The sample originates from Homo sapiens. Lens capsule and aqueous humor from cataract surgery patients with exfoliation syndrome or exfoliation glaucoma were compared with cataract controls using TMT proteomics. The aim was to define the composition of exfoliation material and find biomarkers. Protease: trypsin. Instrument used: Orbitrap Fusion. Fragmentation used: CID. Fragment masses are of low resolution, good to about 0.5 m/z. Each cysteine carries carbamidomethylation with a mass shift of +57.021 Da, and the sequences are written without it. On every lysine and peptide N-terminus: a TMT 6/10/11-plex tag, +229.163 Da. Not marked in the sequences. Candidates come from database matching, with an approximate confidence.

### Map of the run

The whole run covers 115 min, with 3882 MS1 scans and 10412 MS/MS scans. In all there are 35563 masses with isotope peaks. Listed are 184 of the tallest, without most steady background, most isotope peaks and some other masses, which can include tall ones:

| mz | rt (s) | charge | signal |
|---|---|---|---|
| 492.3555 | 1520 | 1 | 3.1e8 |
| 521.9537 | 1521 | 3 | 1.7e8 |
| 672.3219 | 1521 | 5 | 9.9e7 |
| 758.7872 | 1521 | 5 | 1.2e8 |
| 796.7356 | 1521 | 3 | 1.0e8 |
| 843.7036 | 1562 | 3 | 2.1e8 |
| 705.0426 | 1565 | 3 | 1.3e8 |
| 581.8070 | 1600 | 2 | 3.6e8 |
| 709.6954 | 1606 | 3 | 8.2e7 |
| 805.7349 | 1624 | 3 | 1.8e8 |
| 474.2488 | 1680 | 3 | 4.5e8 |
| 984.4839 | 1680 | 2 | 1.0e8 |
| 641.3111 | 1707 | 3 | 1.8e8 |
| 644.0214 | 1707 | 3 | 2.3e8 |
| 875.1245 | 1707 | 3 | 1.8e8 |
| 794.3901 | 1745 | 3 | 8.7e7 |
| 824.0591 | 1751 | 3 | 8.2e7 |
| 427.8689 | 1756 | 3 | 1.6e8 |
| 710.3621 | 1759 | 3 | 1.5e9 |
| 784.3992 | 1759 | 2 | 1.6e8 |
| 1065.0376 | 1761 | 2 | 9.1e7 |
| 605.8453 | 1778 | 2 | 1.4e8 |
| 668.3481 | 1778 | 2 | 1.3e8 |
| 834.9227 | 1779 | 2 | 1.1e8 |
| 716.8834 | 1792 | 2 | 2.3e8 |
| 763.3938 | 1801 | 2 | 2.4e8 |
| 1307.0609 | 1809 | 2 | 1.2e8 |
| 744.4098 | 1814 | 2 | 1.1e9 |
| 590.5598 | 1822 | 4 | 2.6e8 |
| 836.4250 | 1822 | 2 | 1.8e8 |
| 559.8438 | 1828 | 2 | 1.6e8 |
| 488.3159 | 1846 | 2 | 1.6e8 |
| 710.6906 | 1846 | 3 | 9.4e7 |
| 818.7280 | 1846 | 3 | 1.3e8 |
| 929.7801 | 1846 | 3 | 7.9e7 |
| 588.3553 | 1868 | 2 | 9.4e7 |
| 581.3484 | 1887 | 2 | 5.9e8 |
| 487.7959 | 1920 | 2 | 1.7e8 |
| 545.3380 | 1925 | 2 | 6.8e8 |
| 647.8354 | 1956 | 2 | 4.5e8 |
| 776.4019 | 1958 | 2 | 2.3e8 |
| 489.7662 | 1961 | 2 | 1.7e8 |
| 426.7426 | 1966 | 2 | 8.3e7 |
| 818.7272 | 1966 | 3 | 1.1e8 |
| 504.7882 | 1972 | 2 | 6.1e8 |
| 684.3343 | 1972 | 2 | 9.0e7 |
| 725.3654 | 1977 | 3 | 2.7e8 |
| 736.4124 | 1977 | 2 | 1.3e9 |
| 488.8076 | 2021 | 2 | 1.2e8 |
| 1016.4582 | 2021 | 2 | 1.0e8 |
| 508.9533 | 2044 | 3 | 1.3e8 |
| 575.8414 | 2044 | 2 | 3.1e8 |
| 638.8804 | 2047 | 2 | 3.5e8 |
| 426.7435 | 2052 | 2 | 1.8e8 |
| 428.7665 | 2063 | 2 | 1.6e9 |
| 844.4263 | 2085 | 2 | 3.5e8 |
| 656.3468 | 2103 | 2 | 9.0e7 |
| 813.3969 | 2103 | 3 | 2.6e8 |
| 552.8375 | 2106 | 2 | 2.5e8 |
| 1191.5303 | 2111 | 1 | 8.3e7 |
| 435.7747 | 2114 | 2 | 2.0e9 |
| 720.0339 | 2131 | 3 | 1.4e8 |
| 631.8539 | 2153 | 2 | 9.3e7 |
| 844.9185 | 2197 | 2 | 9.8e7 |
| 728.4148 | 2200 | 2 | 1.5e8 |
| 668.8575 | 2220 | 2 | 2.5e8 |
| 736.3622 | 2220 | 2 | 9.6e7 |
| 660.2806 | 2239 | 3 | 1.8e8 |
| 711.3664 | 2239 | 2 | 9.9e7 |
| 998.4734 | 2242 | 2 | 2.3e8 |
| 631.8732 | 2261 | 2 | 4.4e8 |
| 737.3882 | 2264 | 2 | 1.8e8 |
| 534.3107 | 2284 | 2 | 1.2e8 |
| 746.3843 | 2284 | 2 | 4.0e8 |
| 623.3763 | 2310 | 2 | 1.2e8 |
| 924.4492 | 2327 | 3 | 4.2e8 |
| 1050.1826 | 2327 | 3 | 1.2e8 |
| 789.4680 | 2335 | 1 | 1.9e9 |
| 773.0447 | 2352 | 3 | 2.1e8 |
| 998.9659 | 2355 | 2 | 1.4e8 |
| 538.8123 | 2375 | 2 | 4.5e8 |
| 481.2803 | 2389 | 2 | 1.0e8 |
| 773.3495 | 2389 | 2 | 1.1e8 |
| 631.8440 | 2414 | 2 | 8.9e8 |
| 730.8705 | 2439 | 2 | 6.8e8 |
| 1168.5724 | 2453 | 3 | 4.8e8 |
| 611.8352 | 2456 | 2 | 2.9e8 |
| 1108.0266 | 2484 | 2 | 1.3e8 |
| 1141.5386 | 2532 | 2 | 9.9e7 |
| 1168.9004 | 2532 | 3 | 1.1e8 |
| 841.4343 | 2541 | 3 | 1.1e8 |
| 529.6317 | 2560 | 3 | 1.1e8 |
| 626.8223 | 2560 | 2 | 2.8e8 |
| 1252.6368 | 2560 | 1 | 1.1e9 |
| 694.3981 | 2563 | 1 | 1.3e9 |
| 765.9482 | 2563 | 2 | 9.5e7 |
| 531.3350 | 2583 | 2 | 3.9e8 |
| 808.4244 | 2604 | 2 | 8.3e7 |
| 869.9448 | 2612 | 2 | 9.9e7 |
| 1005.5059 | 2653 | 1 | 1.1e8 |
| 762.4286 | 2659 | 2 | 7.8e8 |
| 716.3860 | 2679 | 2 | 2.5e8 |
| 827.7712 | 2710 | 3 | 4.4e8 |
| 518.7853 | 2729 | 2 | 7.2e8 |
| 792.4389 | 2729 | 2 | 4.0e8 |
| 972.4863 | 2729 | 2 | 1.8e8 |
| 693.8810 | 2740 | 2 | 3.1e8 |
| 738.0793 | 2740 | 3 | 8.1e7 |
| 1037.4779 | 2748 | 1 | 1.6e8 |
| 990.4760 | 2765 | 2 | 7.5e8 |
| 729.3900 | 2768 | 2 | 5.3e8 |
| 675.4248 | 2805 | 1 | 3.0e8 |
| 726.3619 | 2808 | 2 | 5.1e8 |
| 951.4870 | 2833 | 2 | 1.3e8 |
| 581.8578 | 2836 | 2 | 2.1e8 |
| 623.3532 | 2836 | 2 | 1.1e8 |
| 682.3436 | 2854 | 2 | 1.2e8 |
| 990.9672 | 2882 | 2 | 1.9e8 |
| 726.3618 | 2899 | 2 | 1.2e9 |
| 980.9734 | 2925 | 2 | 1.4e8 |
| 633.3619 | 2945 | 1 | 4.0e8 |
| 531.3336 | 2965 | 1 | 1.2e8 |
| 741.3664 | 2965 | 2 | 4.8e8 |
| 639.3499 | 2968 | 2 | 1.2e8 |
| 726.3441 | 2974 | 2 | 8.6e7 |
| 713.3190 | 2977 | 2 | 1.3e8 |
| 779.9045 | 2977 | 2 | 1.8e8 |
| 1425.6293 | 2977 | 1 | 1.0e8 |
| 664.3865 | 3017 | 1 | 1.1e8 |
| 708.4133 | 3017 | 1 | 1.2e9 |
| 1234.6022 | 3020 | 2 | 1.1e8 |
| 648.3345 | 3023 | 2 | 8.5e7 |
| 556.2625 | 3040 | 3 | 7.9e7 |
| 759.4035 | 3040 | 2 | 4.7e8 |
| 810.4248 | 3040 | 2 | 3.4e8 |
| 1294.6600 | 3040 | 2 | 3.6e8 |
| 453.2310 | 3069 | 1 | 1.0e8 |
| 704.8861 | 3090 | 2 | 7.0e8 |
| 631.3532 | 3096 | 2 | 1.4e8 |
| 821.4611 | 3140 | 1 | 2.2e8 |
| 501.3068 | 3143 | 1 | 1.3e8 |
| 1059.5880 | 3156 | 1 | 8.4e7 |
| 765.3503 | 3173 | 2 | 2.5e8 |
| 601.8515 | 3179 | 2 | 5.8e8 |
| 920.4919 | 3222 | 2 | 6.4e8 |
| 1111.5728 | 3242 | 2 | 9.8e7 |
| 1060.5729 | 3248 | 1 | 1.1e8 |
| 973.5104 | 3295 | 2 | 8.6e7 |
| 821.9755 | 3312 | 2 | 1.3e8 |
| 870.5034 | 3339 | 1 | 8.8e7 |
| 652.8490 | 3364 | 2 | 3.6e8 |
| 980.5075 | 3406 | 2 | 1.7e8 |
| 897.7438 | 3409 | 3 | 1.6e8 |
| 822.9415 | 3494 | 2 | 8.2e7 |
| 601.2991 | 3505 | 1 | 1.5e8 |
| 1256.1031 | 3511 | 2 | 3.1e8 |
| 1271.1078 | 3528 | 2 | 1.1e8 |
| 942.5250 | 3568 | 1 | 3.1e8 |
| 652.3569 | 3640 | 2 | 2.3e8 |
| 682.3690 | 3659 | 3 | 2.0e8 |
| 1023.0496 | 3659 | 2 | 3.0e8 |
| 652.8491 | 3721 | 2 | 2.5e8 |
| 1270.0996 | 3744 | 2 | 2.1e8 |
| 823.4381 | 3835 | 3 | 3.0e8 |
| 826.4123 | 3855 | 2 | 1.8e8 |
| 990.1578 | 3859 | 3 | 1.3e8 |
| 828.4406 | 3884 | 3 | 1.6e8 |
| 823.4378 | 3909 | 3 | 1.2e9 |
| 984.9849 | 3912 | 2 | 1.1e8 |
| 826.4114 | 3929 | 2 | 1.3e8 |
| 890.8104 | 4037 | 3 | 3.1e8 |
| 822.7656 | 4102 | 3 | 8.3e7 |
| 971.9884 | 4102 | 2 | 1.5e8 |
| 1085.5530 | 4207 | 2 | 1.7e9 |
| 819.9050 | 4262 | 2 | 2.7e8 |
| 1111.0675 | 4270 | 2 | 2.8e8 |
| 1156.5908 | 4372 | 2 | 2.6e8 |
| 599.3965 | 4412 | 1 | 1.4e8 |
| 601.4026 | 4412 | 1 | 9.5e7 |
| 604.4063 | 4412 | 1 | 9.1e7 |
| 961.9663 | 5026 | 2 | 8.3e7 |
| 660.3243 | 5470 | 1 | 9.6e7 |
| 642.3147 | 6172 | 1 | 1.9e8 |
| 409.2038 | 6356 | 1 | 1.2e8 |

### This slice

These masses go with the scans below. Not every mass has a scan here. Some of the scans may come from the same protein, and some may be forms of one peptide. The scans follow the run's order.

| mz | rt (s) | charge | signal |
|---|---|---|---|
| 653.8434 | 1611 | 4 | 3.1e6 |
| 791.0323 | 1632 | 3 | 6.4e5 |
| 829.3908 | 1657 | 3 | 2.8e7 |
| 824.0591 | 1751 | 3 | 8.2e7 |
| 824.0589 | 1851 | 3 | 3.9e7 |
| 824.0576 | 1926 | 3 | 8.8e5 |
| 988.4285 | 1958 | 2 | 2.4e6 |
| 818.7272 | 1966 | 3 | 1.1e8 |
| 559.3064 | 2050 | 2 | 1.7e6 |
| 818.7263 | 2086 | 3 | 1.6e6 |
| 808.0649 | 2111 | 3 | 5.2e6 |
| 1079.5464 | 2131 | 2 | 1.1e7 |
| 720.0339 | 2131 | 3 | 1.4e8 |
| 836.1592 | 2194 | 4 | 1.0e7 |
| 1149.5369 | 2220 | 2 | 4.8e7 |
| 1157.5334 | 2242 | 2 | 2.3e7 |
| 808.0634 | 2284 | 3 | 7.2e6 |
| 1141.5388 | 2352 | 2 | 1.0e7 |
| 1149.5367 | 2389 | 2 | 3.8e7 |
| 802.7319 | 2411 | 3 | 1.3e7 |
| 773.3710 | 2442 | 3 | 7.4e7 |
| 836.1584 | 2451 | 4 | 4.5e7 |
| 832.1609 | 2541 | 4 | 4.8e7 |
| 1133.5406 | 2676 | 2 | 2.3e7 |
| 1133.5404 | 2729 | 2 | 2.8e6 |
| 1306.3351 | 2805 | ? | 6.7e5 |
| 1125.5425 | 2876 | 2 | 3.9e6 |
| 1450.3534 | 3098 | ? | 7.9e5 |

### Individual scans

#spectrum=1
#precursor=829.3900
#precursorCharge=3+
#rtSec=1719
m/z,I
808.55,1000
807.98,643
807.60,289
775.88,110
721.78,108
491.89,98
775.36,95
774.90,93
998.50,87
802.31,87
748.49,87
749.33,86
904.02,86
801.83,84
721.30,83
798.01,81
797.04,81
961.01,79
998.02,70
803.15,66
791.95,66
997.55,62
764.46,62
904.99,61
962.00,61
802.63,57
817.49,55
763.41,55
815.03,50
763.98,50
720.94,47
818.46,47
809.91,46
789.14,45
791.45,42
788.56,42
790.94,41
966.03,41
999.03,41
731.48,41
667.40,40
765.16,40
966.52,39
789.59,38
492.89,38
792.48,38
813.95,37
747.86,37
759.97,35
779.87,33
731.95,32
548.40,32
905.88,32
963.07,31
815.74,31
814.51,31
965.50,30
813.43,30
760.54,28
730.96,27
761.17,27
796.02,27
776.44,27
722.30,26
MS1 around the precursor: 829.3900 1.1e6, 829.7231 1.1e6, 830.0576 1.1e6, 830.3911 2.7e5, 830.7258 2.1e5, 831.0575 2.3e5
Annotation:
- 491.89: y4
- 904.02: y8
- 797.04: y15++
- 492.89: y4 M+1
- 904.99: y8 M+1
Assignment: RGPP(ox)GAP(ox)GEM(ox)GP(ox)QGP(ox)P(ox)GEP(ox)GFR
Confidence: 0.15
Other possibilities: RGP(ox)P(ox)GAP(ox)GEM(ox)GPQGP(ox)P(ox)GEP(ox)GFR (confidence 0.15)
The doubt is over which residue is modified.
From: Collagen alpha-2(IV) chain (COL4A2, P08572), if the peptide is right

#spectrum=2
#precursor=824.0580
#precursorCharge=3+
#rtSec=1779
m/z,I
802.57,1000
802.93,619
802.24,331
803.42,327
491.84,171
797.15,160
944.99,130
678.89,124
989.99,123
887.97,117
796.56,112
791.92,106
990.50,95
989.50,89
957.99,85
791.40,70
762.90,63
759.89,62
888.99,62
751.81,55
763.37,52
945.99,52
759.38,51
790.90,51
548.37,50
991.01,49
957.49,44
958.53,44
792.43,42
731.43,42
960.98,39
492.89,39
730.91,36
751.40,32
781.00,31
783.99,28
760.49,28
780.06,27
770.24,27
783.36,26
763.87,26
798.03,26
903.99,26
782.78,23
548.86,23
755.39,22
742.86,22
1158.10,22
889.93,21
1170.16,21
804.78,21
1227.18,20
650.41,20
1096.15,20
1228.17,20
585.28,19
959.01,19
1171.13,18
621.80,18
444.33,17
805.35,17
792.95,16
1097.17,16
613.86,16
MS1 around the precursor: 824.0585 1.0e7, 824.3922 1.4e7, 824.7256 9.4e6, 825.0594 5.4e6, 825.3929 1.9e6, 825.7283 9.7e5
Annotation:
- 491.84: y4
- 790.90: y7 +P(ox)GE
- 887.97: y8 +P
- 944.99: y9 +G
- 1170.16: y11 +PQ
- 1227.18: y12 +G
- 957.99: y19++
- 797.15: b6
- 1096.15: b9 +P(ox)GE
- 650.41: b11++ +M(ox)G
- 791.92: b14++ +PQG
- 989.99: b18++
- 780.06: b6-NH3
- 678.89: y13-NH3++ or y13-H2O++
- 492.89: y4 M+1
- 798.03: b6 M+1
- 888.99: y8 M+1
- 945.99: y9 M+1
- 1097.17: b9 M+1
- 1171.13: y11 M+1
- 1228.17: y12 M+1
Assignment: RGP(ox)P(ox)GAP(ox)GEM(ox)GPQGPP(ox)GEP(ox)GFR
Confidence: 0.35
Other possibilities: n/a
From: Collagen alpha-2(IV) chain (COL4A2, P08572), if the peptide is right

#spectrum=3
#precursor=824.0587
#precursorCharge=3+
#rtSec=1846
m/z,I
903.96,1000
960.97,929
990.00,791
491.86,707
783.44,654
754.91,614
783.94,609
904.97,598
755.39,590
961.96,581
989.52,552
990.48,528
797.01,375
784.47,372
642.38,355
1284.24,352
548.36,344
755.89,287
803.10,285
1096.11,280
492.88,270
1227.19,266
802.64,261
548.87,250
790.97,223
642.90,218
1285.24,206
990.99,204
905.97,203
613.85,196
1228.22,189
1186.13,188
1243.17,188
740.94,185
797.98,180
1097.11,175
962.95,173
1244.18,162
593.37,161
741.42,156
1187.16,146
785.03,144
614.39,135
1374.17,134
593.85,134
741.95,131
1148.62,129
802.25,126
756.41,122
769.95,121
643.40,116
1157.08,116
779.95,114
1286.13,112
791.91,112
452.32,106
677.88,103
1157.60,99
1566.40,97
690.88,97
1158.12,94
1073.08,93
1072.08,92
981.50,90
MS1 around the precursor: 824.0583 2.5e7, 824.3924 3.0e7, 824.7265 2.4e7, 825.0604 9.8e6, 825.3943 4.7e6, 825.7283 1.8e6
Annotation:
- 491.86: y4
- 677.88: y6 +GE
- 790.97: y7 +P(ox)
- 903.96: y8 +P(ox)
- 452.32: y8++
- 960.97: y9 +G
- 1186.13: y11 +PQ
- 593.37: y11++
- 1243.17: y12 +G
- 1374.17: y13 +M
- 797.01: b6
- 1096.11: b9 +P(ox)GE
- 548.36: b9++
- 1227.19: b10 +M
- 614.39: b10++
- 1284.24: b11 +G
- 642.38: b11++
- 690.88: b12++ +P
- 754.91: b13++ +Q
- 1566.40: b14 +G
- 783.44: b14++
- 990.00: b18++
- 1148.62: b21++ +P(ox)GF
- 1072.08: y10-NH3
- 492.88: y4 M+1
- 791.91: y7 M+1
- 797.98: b6 M+1
- 904.97: y8 M+1
- 961.96: y9 M+1
- 1097.11: b9 M+1
- 1187.16: y11 M+1
- 1228.22: b10 M+1
- 1244.18: y12 M+1
- 1285.24: b11 M+1
Assignment: RGP(ox)P(ox)GAP(ox)GEMGPQGP(ox)P(ox)GEP(ox)GFR
Confidence: 0.60
Other possibilities: n/a
From: Collagen alpha-2(IV) chain (COL4A2, P08572), if the peptide is right

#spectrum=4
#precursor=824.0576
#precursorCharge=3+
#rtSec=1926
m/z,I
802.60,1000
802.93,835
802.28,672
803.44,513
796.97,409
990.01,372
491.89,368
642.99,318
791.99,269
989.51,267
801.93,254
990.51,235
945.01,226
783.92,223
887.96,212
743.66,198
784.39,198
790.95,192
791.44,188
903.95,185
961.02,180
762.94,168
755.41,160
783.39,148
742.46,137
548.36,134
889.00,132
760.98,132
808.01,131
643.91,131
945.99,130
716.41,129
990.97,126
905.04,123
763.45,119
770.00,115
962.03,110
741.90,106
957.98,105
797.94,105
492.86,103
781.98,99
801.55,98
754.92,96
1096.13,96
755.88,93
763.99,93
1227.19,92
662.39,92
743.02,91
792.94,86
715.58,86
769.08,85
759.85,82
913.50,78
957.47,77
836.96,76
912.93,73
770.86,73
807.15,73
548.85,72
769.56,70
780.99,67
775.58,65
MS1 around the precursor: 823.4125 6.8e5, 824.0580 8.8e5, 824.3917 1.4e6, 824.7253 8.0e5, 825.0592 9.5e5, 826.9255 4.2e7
Annotation: none made
Assignment: unknown

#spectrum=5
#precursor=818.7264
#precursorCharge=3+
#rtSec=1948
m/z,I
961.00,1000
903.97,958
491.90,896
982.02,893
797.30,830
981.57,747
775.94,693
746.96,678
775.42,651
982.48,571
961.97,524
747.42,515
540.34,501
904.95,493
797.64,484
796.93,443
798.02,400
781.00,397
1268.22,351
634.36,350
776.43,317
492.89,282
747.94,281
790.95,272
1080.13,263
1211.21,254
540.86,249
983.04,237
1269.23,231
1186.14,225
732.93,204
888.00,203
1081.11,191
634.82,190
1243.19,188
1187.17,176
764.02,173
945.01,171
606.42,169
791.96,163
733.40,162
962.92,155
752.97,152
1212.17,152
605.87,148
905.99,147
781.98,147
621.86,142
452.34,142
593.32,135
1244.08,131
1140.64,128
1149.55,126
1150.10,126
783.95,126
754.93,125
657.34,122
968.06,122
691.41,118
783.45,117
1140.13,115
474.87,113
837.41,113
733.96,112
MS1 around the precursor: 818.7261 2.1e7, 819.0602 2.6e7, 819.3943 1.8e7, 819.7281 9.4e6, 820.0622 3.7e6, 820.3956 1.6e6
Annotation:
- 491.90: y4
- 790.95: y7 +P(ox)GE
- 903.97: y8 +P(ox)
- 452.34: y8++
- 961.00: y9 +G
- 1186.14: y11 +PQ
- 593.32: y11++
- 1243.19: y12 +G
- 621.86: y12++
- 837.41: y16++
- 1080.13: b9
- 540.34: b9++
- 1211.21: b10 +M
- 1268.22: b11 +G
- 634.36: b11++
- 746.96: b13++ +PQ
- 775.94: b14++ +G
- 982.02: b18++
- 1140.64: b21++ +P(ox)GF
- 474.87: y4-NH3
- 764.02: b6-NH3
- 781.00: b6 or y15++
- 492.89: y4 M+1
- 791.96: y7 M+1
- 904.95: y8 M+1
- 961.97: y9 M+1
- 1081.11: b9 M+1
- 1187.17: y11 M+1
- 1212.17: b10 M+1
- 1244.08: y12 M+1
- 1269.23: b11 M+1
Assignment: RGPP(ox)GAP(ox)GEMGPQGP(ox)P(ox)GEP(ox)GFR
Confidence: 0.30
Other possibilities: n/a
From: Collagen alpha-2(IV) chain (COL4A2, P08572), if the peptide is right

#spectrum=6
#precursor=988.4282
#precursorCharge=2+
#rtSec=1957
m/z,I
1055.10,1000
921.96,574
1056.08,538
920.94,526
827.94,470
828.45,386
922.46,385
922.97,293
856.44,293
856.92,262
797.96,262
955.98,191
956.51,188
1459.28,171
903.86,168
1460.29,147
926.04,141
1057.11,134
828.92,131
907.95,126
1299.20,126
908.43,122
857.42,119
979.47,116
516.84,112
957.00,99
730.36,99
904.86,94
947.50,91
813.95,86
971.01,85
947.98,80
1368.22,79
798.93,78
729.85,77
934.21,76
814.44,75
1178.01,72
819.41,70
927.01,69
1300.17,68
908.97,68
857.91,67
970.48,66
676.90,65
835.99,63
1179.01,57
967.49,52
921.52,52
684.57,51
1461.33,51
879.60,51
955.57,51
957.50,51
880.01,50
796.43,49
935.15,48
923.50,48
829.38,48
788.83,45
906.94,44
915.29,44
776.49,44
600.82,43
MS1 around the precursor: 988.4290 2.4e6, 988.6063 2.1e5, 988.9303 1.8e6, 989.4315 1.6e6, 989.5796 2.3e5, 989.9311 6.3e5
Annotation:
- 516.84: y5
- 676.90: y6 +C
- 920.94: y8 +PM(ox)
- 1178.01: y10 +QE
- 797.96: b5
- 926.04: b6 +Q
- 1055.10: b7 +E
- 1299.20: b9 +PM(ox)
- 1459.28: b10 +C
- 827.94: b12++ +PV
- 921.96: b14++ +GM
- 907.95: b6-H2O
- 798.93: b5 M+1
- 927.01: b6 M+1
- 1056.08: b7 M+1
- 1179.01: y10 M+1
- 1300.17: b9 M+1
- 1460.29: b10 M+1
Assignment: HSQTDQEPM(ox)CPVGMN
Confidence: 0.60
Other possibilities: HSQTDQEP(ox)MCPVGMN (confidence 0.35)
The doubt is over which residue is modified.
From: Collagen alpha-2(IV) chain (COL4A2, P08572)

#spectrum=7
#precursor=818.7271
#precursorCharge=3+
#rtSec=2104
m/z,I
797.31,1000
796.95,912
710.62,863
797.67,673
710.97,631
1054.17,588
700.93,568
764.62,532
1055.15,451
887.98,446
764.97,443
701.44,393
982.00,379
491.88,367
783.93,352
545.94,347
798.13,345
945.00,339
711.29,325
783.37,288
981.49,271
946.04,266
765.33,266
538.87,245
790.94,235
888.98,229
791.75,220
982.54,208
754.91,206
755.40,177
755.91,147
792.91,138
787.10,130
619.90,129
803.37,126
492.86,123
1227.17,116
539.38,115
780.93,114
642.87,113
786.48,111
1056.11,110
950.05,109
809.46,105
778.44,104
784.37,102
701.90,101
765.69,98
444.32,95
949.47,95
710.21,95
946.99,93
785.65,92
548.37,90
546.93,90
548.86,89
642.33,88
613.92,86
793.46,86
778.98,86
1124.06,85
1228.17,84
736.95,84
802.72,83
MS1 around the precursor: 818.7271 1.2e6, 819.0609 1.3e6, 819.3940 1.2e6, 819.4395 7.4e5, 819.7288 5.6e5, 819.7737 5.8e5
Annotation:
- 491.88: y4
- 790.94: y7 +P(ox)GE
- 887.98: y8 +P
- 945.00: y9 +G
- 710.21: b5
- 642.33: b11++
- 754.91: b13++ +PQ
- 783.93: b14++ +G
- 982.00: b18++
- 613.92: y12++ or b10++
- 1227.17: y12 or b10
- 492.86: y4 M+1
- 888.98: y8 M+1
Assignment: RGPP(ox)GAP(ox)GEM(ox)GPQGPP(ox)GEP(ox)GFR
Confidence: 0.20
Other possibilities: RGP(ox)P(ox)GAP(ox)GEMGPQGPP(ox)GEP(ox)GFR (confidence 0.10)
The doubt is over which residue is modified.
From: Collagen alpha-2(IV) chain (COL4A2, P08572), if the peptide is right

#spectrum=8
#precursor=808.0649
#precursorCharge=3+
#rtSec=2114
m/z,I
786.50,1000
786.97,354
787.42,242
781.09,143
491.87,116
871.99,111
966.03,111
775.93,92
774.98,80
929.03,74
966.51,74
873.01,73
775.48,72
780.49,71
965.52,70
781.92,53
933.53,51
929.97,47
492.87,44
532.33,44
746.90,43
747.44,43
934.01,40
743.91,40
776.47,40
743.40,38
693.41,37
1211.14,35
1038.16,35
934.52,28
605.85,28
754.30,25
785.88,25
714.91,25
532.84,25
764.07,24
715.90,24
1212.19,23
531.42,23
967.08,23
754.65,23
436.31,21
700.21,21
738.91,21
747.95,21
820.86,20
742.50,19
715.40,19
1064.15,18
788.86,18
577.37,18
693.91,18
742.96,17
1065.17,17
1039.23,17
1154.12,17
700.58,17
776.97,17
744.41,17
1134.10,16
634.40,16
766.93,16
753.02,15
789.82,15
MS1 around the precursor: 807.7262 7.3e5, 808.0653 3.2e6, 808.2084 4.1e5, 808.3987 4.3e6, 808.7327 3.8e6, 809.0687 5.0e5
Annotation:
- 491.87: y4
- 774.98: y7 +PGE
- 871.99: y8 +P
- 929.03: y9 +G
- 781.09: b6
- 775.93: b14++
- 966.03: b18++
- 492.87: y4 M+1
- 781.92: b6 M+1
- 873.01: y8 M+1
- 929.97: y9 M+1
Assignment: RGPP(ox)GAPGEM(ox)GPQGPPGEP(ox)GFR
Confidence: 0.35
Other possibilities: RGPP(ox)GAP(ox)GEMGPQGPPGEP(ox)GFR (confidence 0.20)
The doubt is over which residue is modified.
From: Collagen alpha-2(IV) chain (COL4A2, P08572), if the peptide is right

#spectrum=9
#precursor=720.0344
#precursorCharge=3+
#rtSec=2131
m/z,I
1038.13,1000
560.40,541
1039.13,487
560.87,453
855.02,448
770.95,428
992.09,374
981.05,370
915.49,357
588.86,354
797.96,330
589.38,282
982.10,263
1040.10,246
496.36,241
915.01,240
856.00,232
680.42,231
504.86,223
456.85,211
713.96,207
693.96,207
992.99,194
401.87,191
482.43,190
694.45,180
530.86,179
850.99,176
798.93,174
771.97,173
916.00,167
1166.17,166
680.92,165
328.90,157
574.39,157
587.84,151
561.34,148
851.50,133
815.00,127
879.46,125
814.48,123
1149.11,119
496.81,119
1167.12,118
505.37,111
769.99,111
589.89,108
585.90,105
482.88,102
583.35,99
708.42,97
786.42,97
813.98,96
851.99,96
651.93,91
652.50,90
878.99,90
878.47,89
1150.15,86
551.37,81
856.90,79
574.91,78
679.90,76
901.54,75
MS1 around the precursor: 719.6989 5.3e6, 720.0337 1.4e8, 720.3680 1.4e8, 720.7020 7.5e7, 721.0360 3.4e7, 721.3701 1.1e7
Annotation:
- 328.90: y3 +PGR
- 456.85: y5 +GA
- 585.90: y6 +E
- 713.96: y7 +Q
- 770.95: y8 +G
- 981.05: y10 +PI
- 1038.13: y11 +G
- 1166.17: y12 +Q
- 583.35: y12++
- 651.93: y13++ +H
- 680.42: y14++ +G
- 813.98: y17++ +GPI
- 401.87: b2 +GD
- 530.86: b3 +E
- 587.84: b4 +G
- 797.96: b6 +PI
- 855.02: b7 +G
- 496.36: b8++ +H
- 560.40: b9++ +Q
- 588.86: b10++ +G
- 693.96: b12++ +PI
- 850.99: b15++ +GQE
- 915.49: b17++ +GA
- 992.09: b8 or b19++
- 771.97: y8 M+1
- 798.93: b6 M+1
- 856.00: b7 M+1
- 982.10: y10 M+1
- 1039.13: y11 M+1
- 1167.12: y12 M+1
Assignment: GDEGPIGHQGPIGQEGAPGR
Confidence: 0.99
Other possibilities: n/a
From: Collagen alpha-2(IV) chain (COL4A2, P08572)

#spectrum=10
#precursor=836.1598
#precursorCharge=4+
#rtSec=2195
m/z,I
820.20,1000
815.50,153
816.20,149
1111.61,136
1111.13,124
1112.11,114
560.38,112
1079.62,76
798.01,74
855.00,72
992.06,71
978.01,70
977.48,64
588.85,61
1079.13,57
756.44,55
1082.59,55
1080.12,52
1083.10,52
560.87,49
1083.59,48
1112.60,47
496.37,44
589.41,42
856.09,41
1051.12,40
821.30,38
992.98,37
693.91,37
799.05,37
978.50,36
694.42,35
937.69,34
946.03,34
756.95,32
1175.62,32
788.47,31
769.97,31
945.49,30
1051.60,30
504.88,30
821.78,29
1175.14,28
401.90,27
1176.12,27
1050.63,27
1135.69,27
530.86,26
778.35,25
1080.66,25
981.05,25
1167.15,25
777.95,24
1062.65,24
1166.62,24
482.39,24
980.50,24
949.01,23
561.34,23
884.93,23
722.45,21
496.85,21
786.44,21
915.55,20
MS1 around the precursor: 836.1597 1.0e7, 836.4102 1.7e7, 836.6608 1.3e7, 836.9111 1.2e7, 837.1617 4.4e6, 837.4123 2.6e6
Annotation:
- 816.20: y8
- 1111.61: y23++
- 401.90: b2 +GD
- 530.86: b3 +E
- 855.00: b7
- 560.38: b9++ +HQ
- 856.09: b7 M+1
Assignment: GDEGPIGHQGPIGQEGAP(ox)GRP(ox)GSP(ox)GLP(ox)GMP(ox)GR
Confidence: 0.20
Other possibilities: GDEGPIGHQGPIGQEGAPGRP(ox)GSP(ox)GLP(ox)GM(ox)P(ox)GR (confidence 0.05); GDEGPIGHQGPIGQEGAP(ox)GRPGSP(ox)GLP(ox)GM(ox)P(ox)GR (confidence 0.05)
The doubt is over which residue is modified.
From: Collagen alpha-2(IV) chain (COL4A2, P08572), if the peptide is right

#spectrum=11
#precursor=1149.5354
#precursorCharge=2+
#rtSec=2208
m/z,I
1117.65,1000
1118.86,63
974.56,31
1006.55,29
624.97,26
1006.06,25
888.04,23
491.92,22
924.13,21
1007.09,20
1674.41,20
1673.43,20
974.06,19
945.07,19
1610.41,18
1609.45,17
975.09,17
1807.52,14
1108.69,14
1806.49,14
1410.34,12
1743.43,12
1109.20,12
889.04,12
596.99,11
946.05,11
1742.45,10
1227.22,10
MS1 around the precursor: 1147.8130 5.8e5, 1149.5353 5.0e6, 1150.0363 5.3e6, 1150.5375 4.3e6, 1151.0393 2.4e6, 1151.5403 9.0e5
Annotation:
- 491.92: y4
- 888.04: y8
- 1006.55: y20++
- 624.97: b5
- 924.13: b8 +P(ox)GE
- 1410.34: b13
- 1806.49: b17
- 889.04: y8 M+1
- 1807.52: b17 M+1
Assignment: GPP(ox)GAP(ox)GEM(ox)GPQGPP(ox)GEP(ox)GFR
Confidence: 0.30
Other possibilities: n/a
From: Collagen alpha-2(IV) chain (COL4A2, P08572), if the peptide is right

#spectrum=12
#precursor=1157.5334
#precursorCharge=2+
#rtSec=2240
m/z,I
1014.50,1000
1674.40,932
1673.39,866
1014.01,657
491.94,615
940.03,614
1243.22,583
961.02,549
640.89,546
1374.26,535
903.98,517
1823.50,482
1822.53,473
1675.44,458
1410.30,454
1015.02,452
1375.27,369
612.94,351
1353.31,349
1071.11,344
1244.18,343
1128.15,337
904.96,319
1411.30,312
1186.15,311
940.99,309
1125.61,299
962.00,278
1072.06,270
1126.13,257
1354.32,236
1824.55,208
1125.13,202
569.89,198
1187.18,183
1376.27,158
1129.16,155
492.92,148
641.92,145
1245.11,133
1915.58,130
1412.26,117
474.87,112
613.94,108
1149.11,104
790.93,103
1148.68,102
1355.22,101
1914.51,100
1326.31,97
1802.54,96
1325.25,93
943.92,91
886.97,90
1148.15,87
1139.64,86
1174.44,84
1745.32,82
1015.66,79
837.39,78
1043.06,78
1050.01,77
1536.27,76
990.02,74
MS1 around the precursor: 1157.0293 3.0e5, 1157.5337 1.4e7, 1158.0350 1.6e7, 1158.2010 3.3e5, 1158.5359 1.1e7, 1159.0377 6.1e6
Annotation:
- 491.94: y4
- 790.93: y7 +P(ox)GE
- 903.98: y8 +P(ox)
- 961.02: y9 +G
- 1186.15: y11 +PQ
- 1243.22: y12 +G
- 1374.26: y13 +M
- 1673.39: y16 +P(ox)GE
- 837.39: y16++
- 1914.51: y19 +P(ox)GA
- 1014.50: y20++ +P(ox)
- 569.89: b4
- 640.89: b5 +A
- 940.03: b8 +P(ox)GE
- 1071.11: b9 +M
- 1128.15: b10 +G
- 1353.31: b12 +PQ
- 1410.30: b13 +G
- 1822.53: b17
- 474.87: y4-NH3
- 886.97: y8-NH3
- 1043.06: a9
- 1325.25: a12
- 1148.15: p-H2O++
- 492.92: y4 M+1
- 641.92: b5 M+1
- 904.96: y8 M+1
- 940.99: b8 M+1
- 962.00: y9 M+1
- 1072.06: b9 M+1
- 1129.16: b10 M+1
- 1187.18: y11 M+1
- 1244.18: y12 M+1
- 1354.32: b12 M+1
- 1375.27: y13 M+1
- 1411.30: b13 M+1
- 1674.40: y16 M+1
- 1823.50: b17 M+1
- 1915.58: y19 M+1
Assignment: GP(ox)P(ox)GAP(ox)GEMGPQGP(ox)P(ox)GEP(ox)GFR
Confidence: 0.70
Other possibilities: n/a
From: Collagen alpha-2(IV) chain (COL4A2, P08572), if the peptide is right

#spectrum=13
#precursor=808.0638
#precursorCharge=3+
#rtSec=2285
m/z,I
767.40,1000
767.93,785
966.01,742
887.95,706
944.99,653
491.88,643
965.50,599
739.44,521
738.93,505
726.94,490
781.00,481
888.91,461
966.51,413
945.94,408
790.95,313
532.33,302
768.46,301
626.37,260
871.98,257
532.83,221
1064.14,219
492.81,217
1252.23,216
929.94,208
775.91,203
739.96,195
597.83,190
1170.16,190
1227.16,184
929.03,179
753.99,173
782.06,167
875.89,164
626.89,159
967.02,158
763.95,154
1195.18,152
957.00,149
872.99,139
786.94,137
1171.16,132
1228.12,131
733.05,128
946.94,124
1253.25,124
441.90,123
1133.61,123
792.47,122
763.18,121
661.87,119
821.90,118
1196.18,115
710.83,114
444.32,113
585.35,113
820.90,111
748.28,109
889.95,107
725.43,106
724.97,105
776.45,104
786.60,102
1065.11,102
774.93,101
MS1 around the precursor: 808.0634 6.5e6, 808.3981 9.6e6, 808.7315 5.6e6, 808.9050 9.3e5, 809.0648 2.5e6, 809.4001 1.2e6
Annotation:
- 491.88: y4
- 790.95: y7 +P(ox)GE
- 887.95: y8 +P
- 944.99: y9 +G
- 1170.16: y11 +PQ
- 585.35: y11++
- 1227.16: y12 +G
- 820.90: y16++
- 781.00: b6
- 1064.14: b9 +PGE
- 532.33: b9++
- 1195.18: b10 +M
- 1252.23: b11 +G
- 626.37: b11++
- 739.44: b13++ +PQ
- 767.40: b14++ +G
- 966.01: b18++
- 492.81: y4 M+1
- 782.06: b6 M+1
- 888.91: y8 M+1
- 945.94: y9 M+1
- 1065.11: b9 M+1
- 1171.16: y11 M+1
- 1196.18: b10 M+1
- 1228.12: y12 M+1
- 1253.25: b11 M+1
Assignment: RGPP(ox)GAPGEMGPQGPP(ox)GEP(ox)GFR
Confidence: 0.20
Other possibilities: RGPPGAP(ox)GEMGPQGPP(ox)GEP(ox)GFR (confidence 0.15)
The doubt is over which residue is modified.
From: Collagen alpha-2(IV) chain (COL4A2, P08572), if the peptide is right

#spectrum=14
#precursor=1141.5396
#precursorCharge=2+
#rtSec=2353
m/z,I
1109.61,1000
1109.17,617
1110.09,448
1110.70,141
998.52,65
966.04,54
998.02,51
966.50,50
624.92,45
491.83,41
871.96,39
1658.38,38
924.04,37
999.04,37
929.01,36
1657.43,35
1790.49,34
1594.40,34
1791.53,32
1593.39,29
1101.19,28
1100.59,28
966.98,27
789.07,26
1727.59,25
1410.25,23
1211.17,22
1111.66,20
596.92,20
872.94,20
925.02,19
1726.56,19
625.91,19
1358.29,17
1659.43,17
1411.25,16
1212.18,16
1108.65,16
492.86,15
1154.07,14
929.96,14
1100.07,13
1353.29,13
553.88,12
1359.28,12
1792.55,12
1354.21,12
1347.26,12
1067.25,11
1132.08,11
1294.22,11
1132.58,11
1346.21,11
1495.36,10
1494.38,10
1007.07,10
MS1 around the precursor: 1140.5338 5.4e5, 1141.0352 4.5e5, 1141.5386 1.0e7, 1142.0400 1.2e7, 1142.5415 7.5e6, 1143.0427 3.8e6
Annotation:
- 491.83: y4
- 871.96: y8
- 929.01: y9 +G
- 1211.17: y12 +GPQ
- 1657.43: y16
- 998.02: y20++
- 624.92: b5
- 924.04: b8 +P(ox)GE
- 1353.29: b12
- 1410.25: b13 +G
- 1790.49: b17
- 492.86: y4 M+1
- 625.91: b5 M+1
- 872.94: y8 M+1
- 925.02: b8 M+1
- 929.96: y9 M+1
- 1212.18: y12 M+1
- 1354.21: b12 M+1
- 1411.25: b13 M+1
- 1658.38: y16 M+1
- 1791.53: b17 M+1
Assignment: GPP(ox)GAP(ox)GEM(ox)GPQGPPGEP(ox)GFR
Confidence: 0.30
Other possibilities: n/a
From: Collagen alpha-2(IV) chain (COL4A2, P08572), if the peptide is right

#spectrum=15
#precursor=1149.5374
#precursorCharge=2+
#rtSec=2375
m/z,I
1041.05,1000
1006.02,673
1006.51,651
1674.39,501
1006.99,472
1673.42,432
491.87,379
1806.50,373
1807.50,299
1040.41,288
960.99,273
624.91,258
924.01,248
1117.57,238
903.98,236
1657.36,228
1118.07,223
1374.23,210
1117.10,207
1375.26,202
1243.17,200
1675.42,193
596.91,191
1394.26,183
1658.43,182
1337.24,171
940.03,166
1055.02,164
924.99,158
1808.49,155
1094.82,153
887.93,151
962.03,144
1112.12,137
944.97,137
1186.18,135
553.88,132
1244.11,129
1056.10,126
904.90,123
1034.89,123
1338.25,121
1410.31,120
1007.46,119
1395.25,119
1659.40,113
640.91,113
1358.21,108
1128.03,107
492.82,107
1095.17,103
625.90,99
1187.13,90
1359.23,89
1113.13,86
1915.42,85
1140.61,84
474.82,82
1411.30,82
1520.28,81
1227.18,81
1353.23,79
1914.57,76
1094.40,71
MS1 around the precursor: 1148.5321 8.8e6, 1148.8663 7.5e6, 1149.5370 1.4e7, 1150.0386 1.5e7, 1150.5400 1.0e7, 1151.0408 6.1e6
Annotation:
- 491.87: y4
- 887.93: y8
- 944.97: y9 +G
- 1186.18: y11 +P(ox)Q
- 1243.17: y12 +G
- 1374.23: y13 +M
- 1673.42: y16 +P(ox)GE
- 1914.57: y19 +P(ox)GA
- 1006.02: y20++ +P
- 553.88: b4
- 624.91: b5 +A
- 924.01: b8 +P(ox)GE
- 1055.02: b9 +M
- 1112.12: b10 +G
- 1353.23: b12 +P(ox)Q
- 1410.31: b13 +G
- 1806.50: b17
- 474.82: y4-NH3
- 1094.40: b10-H2O
- 492.82: y4 M+1
- 625.90: b5 M+1
- 924.99: b8 M+1
- 1113.13: b10 M+1
- 1187.13: y11 M+1
- 1244.11: y12 M+1
- 1375.26: y13 M+1
- 1411.30: b13 M+1
- 1674.39: y16 M+1
- 1807.50: b17 M+1
- 1915.42: y19 M+1
Assignment: GPP(ox)GAP(ox)GEMGP(ox)QGPP(ox)GEP(ox)GFR
Confidence: 0.55
Other possibilities: GPP(ox)GAP(ox)GEMGPQGP(ox)P(ox)GEP(ox)GFR (confidence 0.10)
The doubt is over which residue is modified.
From: Collagen alpha-2(IV) chain (COL4A2, P08572), if the peptide is right

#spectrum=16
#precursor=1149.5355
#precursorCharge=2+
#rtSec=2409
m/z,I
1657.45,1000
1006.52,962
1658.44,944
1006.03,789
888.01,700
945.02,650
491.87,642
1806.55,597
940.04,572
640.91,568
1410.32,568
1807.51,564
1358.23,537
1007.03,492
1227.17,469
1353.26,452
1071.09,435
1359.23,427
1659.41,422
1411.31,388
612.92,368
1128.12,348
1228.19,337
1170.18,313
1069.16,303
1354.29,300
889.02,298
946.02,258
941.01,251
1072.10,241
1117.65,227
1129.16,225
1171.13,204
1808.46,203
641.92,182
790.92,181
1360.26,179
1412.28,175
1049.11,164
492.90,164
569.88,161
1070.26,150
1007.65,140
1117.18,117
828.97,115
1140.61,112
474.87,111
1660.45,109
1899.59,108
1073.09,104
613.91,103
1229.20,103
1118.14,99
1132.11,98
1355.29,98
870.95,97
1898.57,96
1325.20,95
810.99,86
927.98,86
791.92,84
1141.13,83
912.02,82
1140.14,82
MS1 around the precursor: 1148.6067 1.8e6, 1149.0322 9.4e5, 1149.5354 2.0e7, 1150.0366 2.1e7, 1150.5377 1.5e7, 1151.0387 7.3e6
Annotation:
- 491.87: y4
- 790.92: y7 +P(ox)GE
- 888.01: y8 +P
- 945.02: y9 +G
- 1073.09: y10 +Q
- 1170.18: y11 +P
- 1227.17: y12 +G
- 1358.23: y13 +M
- 1657.45: y16 +P(ox)GE
- 828.97: y16++
- 1898.57: y19 +P(ox)GA
- 1006.52: y20++ +P(ox)
- 569.88: b4
- 640.91: b5 +A
- 810.99: b7 +P(ox)G
- 940.04: b8 +E
- 1071.09: b9 +M
- 1128.12: b10 +G
- 1353.26: b12 +PQ
- 1410.32: b13 +G
- 1806.55: b17
- 474.87: y4-NH3
- 870.95: y8-NH3
- 927.98: y9-NH3
- 912.02: a8
- 1140.14: p-H2O++
- 1141.13: p-NH3++
- 492.90: y4 M+1
- 641.92: b5 M+1
- 791.92: y7 M+1
- 889.02: y8 M+1
- 941.01: b8 M+1
- 946.02: y9 M+1
- 1072.10: b9 M+1
- 1129.16: b10 M+1
- 1171.13: y11 M+1
- 1228.19: y12 M+1
- 1354.29: b12 M+1
- 1359.23: y13 M+1
- 1411.31: b13 M+1
- 1658.44: y16 M+1
- 1807.51: b17 M+1
- 1899.59: y19 M+1
Assignment: GP(ox)P(ox)GAP(ox)GEMGPQGPP(ox)GEP(ox)GFR
Confidence: 0.70
Other possibilities: n/a
From: Collagen alpha-2(IV) chain (COL4A2, P08572), if the peptide is right

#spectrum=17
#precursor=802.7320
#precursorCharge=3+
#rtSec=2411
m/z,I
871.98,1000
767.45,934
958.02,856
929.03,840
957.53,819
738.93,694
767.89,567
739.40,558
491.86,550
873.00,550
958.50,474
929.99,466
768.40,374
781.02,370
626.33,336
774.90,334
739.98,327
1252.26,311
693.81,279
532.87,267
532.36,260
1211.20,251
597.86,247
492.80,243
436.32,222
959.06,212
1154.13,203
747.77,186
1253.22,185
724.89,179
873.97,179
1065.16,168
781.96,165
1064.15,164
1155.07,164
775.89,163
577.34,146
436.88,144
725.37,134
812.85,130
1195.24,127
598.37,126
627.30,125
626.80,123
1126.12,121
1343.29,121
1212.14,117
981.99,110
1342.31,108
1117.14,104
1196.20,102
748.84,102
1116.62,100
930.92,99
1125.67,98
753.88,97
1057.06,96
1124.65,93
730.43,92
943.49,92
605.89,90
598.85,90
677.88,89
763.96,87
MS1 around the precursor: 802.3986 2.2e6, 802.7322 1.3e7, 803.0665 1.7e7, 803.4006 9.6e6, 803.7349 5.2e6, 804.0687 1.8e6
Annotation:
- 491.86: y4
- 677.88: y6 +GE
- 774.90: y7 +P
- 871.98: y8 +P
- 436.32: y8++
- 929.03: y9 +G
- 1057.06: y10 +Q
- 1154.13: y11 +P
- 577.34: y11++
- 1211.20: y12 +G
- 605.89: y12++
- 1342.31: y13 +M
- 981.99: y20++
- 781.02: b6
- 1064.15: b9 +PGE
- 532.36: b9++
- 1195.24: b10 +M
- 1252.26: b11 +G
- 626.33: b11++
- 738.93: b13++ +PQ
- 767.45: b14++ +G
- 958.02: b18++
- 1116.62: b21++ +P(ox)GF
- 492.80: y4 M+1
- 775.89: y7 M+1
- 781.96: b6 M+1
- 873.00: y8 M+1
- 929.99: y9 M+1
- 1155.07: y11 M+1
- 1196.20: b10 M+1
- 1212.14: y12 M+1
- 1253.22: b11 M+1
Assignment: RGPP(ox)GAPGEMGPQGPPGEP(ox)GFR
Confidence: 0.45
Other possibilities: RGPPGAP(ox)GEMGPQGPPGEP(ox)GFR (confidence 0.25)
The doubt is over which residue is modified.
From: Collagen alpha-2(IV) chain (COL4A2, P08572), if the peptide is right

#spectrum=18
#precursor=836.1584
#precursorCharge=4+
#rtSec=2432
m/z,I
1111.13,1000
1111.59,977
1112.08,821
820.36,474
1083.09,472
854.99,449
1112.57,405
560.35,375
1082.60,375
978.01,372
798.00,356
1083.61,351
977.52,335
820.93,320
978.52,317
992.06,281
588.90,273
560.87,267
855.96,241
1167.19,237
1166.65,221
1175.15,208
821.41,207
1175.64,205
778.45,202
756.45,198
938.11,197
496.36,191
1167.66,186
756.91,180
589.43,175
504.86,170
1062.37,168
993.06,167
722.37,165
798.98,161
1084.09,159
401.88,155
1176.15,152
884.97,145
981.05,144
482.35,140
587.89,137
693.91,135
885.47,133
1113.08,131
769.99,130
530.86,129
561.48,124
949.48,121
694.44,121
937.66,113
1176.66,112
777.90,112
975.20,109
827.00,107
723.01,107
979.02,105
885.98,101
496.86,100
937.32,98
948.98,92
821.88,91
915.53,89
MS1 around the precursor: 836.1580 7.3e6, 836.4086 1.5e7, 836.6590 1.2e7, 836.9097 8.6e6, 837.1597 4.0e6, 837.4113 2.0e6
Annotation: none made
Assignment: no confident match

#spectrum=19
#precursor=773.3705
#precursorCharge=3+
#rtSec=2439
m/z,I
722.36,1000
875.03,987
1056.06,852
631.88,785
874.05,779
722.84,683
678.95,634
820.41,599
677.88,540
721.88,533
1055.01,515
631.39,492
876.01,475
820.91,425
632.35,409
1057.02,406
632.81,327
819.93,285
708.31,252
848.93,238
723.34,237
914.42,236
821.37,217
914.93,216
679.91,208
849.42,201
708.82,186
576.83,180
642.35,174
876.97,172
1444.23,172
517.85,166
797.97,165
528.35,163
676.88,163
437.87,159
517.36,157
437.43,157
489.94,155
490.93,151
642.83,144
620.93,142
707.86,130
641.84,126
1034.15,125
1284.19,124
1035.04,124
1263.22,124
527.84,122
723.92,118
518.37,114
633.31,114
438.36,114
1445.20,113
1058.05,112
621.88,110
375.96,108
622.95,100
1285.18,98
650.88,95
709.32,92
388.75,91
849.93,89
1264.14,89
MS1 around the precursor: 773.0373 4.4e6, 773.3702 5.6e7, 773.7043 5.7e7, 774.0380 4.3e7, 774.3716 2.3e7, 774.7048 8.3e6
Annotation:
- 375.96: y1 +K
- 678.95: y4 +GMN(deam)
- 875.03: y6 +PV
- 437.87: y6++
- 1263.22: y9 +PMC
- 631.88: y9++
- 797.97: b5
- 1055.01: b7 +QE
- 527.84: b7++
- 576.83: b8++ +P
- 642.35: b9++ +M
- 722.36: b10++ +C
- 820.41: b12++ +PV
- 848.93: b13++ +G
- 914.42: b14++ +M
- 679.91: y4 M+1
- 876.01: y6 M+1
- 1264.14: y9 M+1
Assignment: HSQTDQEPMCPVGMN(deam)K
Confidence: 0.60
Other possibilities: HSQTDQ(deam)EPMCPVGMNK (confidence 0.15); HSQ(deam)TDQEPMCPVGMNK (confidence 0.10)
The doubt is over which residue is modified.
From: Collagen alpha-2(IV) chain (COL4A2, P08572)

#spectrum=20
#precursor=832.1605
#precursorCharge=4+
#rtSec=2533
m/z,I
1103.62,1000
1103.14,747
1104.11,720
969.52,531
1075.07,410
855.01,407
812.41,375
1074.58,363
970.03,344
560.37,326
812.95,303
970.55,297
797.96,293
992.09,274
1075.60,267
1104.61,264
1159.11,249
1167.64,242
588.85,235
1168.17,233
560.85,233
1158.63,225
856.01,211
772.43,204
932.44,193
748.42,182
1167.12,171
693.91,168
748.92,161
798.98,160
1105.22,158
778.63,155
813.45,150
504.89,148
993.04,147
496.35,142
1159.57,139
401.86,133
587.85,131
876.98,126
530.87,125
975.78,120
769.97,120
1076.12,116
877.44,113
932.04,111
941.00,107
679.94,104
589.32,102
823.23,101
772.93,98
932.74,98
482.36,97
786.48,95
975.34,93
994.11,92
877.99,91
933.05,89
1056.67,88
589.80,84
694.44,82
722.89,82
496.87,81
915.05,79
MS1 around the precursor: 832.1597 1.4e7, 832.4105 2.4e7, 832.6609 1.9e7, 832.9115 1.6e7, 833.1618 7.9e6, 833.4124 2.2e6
Annotation: none made
Assignment: none found

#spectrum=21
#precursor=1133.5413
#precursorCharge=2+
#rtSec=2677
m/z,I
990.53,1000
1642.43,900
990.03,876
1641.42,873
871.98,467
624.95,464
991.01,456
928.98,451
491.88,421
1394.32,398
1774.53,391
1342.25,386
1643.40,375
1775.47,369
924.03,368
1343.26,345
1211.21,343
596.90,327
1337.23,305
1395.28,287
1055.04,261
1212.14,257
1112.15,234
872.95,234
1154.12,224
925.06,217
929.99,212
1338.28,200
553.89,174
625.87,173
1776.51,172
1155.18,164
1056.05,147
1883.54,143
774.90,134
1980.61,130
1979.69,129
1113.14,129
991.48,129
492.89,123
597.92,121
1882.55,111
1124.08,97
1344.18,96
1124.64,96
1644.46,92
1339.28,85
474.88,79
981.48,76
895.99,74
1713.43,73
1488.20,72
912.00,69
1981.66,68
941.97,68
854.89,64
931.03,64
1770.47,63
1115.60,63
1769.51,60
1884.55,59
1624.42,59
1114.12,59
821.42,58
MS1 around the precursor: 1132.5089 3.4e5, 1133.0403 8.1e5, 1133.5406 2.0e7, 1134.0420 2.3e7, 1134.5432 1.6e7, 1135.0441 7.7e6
Annotation:
- 491.88: y4
- 774.90: y7 +PGE
- 871.98: y8 +P
- 928.98: y9 +G
- 1154.12: y11 +PQ
- 1211.21: y12 +G
- 1342.25: y13 +M
- 1641.42: y16 +P(ox)GE
- 1769.51: y18 +GA
- 1882.55: y19 +P(ox)
- 1979.69: y20 +P
- 990.53: y20++
- 553.89: b4
- 624.95: b5 +A
- 924.03: b8 +P(ox)GE
- 1055.04: b9 +M
- 1112.15: b10 +G
- 1337.23: b12 +PQ
- 1394.32: b13 +G
- 1774.53: b17
- 474.88: y4-NH3
- 912.00: y9-NH3
- 1624.42: y16-NH3
- 895.99: a8
- 596.90: y12-H2O++ or a5
- 1124.08: p-H2O++
- 492.89: y4 M+1
- 625.87: b5 M+1
- 872.95: y8 M+1
- 925.06: b8 M+1
- 929.99: y9 M+1
- 1056.05: b9 M+1
- 1113.14: b10 M+1
- 1155.18: y11 M+1
- 1212.14: y12 M+1
- 1338.28: b12 M+1
- 1343.26: y13 M+1
- 1395.28: b13 M+1
- 1642.43: y16 M+1
- 1770.47: y18 M+1
- 1775.47: b17 M+1
- 1883.54: y19 M+1
- 1980.61: y20 M+1
Assignment: GPP(ox)GAP(ox)GEMGPQGPPGEP(ox)GFR
Confidence: 0.70
Other possibilities: n/a
From: Collagen alpha-2(IV) chain (COL4A2, P08572), if the peptide is right

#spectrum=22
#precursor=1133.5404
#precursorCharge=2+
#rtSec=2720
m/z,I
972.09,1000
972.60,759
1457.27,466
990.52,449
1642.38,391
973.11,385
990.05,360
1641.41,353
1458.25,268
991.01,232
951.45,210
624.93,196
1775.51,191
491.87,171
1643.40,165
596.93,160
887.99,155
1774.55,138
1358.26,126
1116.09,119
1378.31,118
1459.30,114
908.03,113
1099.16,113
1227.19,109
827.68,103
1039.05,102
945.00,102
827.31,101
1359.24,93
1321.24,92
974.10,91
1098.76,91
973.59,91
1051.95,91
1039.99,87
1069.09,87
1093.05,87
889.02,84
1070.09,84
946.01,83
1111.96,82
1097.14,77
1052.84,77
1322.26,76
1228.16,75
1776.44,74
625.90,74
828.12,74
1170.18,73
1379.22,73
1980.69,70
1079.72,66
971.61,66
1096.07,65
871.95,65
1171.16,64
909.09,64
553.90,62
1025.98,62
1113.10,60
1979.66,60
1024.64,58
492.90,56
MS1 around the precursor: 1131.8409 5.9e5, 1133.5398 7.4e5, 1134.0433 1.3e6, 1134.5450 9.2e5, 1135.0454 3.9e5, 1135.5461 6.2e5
Annotation:
- 491.87: y4
- 887.99: y8
- 945.00: y9 +G
- 1170.18: y11 +PQ
- 1227.19: y12 +G
- 1358.26: y13 +M
- 1641.41: y16 +PGE
- 1979.66: y20
- 990.52: y20++
- 553.90: b4
- 624.93: b5 +A
- 908.03: b8 +PGE
- 1039.05: b9 +M
- 1096.07: b10 +G
- 1321.24: b12 +PQ
- 1378.31: b13 +G
- 1774.55: b17
- 1457.27: b14-H2O
- 596.93: a5
- 492.90: y4 M+1
- 625.90: b5 M+1
- 889.02: y8 M+1
- 909.09: b8 M+1
- 1171.16: y11 M+1
- 1228.16: y12 M+1
- 1322.26: b12 M+1
- 1359.24: y13 M+1
- 1379.22: b13 M+1
- 1458.25: b14-H2O M+1
- 1642.38: y16 M+1
- 1980.69: y20 M+1
Assignment: GPP(ox)GAPGEMGPQGPP(ox)GEP(ox)GFR
Confidence: 0.35
Other possibilities: n/a
From: Collagen alpha-2(IV) chain (COL4A2, P08572), if the peptide is right

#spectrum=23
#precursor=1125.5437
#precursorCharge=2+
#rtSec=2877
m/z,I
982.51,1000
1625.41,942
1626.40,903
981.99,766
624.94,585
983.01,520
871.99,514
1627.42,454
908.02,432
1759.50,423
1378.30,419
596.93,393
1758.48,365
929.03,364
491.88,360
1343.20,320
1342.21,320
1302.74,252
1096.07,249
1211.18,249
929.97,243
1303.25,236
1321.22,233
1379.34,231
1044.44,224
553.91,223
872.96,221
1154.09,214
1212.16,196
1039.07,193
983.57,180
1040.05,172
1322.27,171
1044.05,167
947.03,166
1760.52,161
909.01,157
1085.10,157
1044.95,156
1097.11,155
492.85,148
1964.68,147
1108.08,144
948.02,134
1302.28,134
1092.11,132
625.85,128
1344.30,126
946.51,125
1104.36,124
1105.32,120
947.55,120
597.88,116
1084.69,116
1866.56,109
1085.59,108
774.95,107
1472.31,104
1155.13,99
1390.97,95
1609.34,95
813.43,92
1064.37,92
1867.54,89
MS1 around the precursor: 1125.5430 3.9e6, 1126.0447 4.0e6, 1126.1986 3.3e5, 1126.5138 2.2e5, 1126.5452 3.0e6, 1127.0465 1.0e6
Annotation:
- 491.88: y4
- 774.95: y7 +PGE
- 871.99: y8 +P
- 929.03: y9 +G
- 1154.09: y11 +PQ
- 1211.18: y12 +G
- 1342.21: y13 +M
- 1625.41: y16 +PGE
- 1866.56: y19 +P(ox)GA
- 982.51: y20++ +P
- 553.91: b4
- 624.94: b5 +A
- 908.02: b8 +PGE
- 1039.07: b9 +M
- 1096.07: b10 +G
- 1321.22: b12 +PQ
- 1378.30: b13 +G
- 1758.48: b17
- 1303.25: b12-H2O
- 596.93: a5 or y12-H2O++
- 492.85: y4 M+1
- 625.85: b5 M+1
- 872.96: y8 M+1
- 909.01: b8 M+1
- 929.97: y9 M+1
- 1097.11: b10 M+1
- 1155.13: y11 M+1
- 1212.16: y12 M+1
- 1322.27: b12 M+1
- 1343.20: y13 M+1
- 1379.34: b13 M+1
- 1626.40: y16 M+1
- 1759.50: b17 M+1
- 1867.54: y19 M+1
Assignment: GPP(ox)GAPGEMGPQGPPGEP(ox)GFR
Confidence: 0.70
Other possibilities: n/a
From: Collagen alpha-2(IV) chain (COL4A2, P08572), if the peptide is right

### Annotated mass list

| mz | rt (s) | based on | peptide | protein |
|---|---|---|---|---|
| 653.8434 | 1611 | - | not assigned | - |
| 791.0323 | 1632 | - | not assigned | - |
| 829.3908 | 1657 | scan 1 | RGPP(ox)GAP(ox)GEM(ox)GP(ox)QGP(ox)P(ox)GEP(ox)GFR (only a guess) | COL4A2, if the peptide is right |
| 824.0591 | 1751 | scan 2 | RGP(ox)P(ox)GAP(ox)GEM(ox)GPQGPP(ox)GEP(ox)GFR (only a guess) | COL4A2, if the peptide is right |
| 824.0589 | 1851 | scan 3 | RGP(ox)P(ox)GAP(ox)GEMGPQGP(ox)P(ox)GEP(ox)GFR (uncertain) | COL4A2, if the peptide is right |
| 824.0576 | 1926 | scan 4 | not assigned | - |
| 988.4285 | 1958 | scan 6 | HSQTDQEPM(ox)CPVGMN (site uncertain) | COL4A2 |
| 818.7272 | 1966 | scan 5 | RGPP(ox)GAP(ox)GEMGPQGP(ox)P(ox)GEP(ox)GFR (only a guess) | COL4A2, if the peptide is right |
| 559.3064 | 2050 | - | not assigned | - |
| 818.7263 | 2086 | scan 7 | RGPP(ox)GAP(ox)GEM(ox)GPQGPP(ox)GEP(ox)GFR (only a guess) | COL4A2, if the peptide is right |
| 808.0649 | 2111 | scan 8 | RGPP(ox)GAPGEM(ox)GPQGPPGEP(ox)GFR (only a guess) | COL4A2, if the peptide is right |
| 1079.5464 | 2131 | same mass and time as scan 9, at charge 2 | GDEGPIGHQGPIGQEGAPGR | COL4A2 |
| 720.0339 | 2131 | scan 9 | GDEGPIGHQGPIGQEGAPGR | COL4A2 |
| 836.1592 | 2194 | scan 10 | GDEGPIGHQGPIGQEGAP(ox)GRP(ox)GSP(ox)GLP(ox)GMP(ox)GR (only a guess) | COL4A2, if the peptide is right |
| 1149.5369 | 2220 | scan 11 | GPP(ox)GAP(ox)GEM(ox)GPQGPP(ox)GEP(ox)GFR (only a guess) | COL4A2, if the peptide is right |
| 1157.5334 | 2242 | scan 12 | GP(ox)P(ox)GAP(ox)GEMGPQGP(ox)P(ox)GEP(ox)GFR (uncertain) | COL4A2, if the peptide is right |
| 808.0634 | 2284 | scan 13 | RGPP(ox)GAPGEMGPQGPP(ox)GEP(ox)GFR (only a guess) | COL4A2, if the peptide is right |
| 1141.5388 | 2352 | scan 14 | GPP(ox)GAP(ox)GEM(ox)GPQGPPGEP(ox)GFR (only a guess) | COL4A2, if the peptide is right |
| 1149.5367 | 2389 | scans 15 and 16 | GP(ox)P(ox)GAP(ox)GEMGPQGPP(ox)GEP(ox)GFR (uncertain) | COL4A2, if the peptide is right |
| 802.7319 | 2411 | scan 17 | RGPP(ox)GAPGEMGPQGPPGEP(ox)GFR (only a guess) | COL4A2, if the peptide is right |
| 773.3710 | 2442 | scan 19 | HSQTDQEPMCPVGMN(deam)K (site uncertain) | COL4A2 |
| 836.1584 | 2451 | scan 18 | not assigned | - |
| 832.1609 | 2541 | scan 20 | not assigned | - |
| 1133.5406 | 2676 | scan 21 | GPP(ox)GAP(ox)GEMGPQGPPGEP(ox)GFR (uncertain) | COL4A2, if the peptide is right |
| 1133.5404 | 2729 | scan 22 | GPP(ox)GAPGEMGPQGPP(ox)GEP(ox)GFR (only a guess) | COL4A2, if the peptide is right |
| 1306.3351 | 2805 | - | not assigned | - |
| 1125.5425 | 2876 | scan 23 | GPP(ox)GAPGEMGPQGPPGEP(ox)GFR (uncertain) | COL4A2, if the peptide is right |
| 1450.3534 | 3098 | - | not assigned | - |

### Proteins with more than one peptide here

- Scans 6, 9 and 19: 3 peptides of Collagen alpha-2(IV) chain (COL4A2, P08572). These scans cover residues 1453-1472 and 1495-1510 of its 1712 residues. Scans 1, 2, 3, 5, 7, 8, 10, 11, 12, 13, 14, 15, 16, 17, 21, 22 and 23 may belong here too.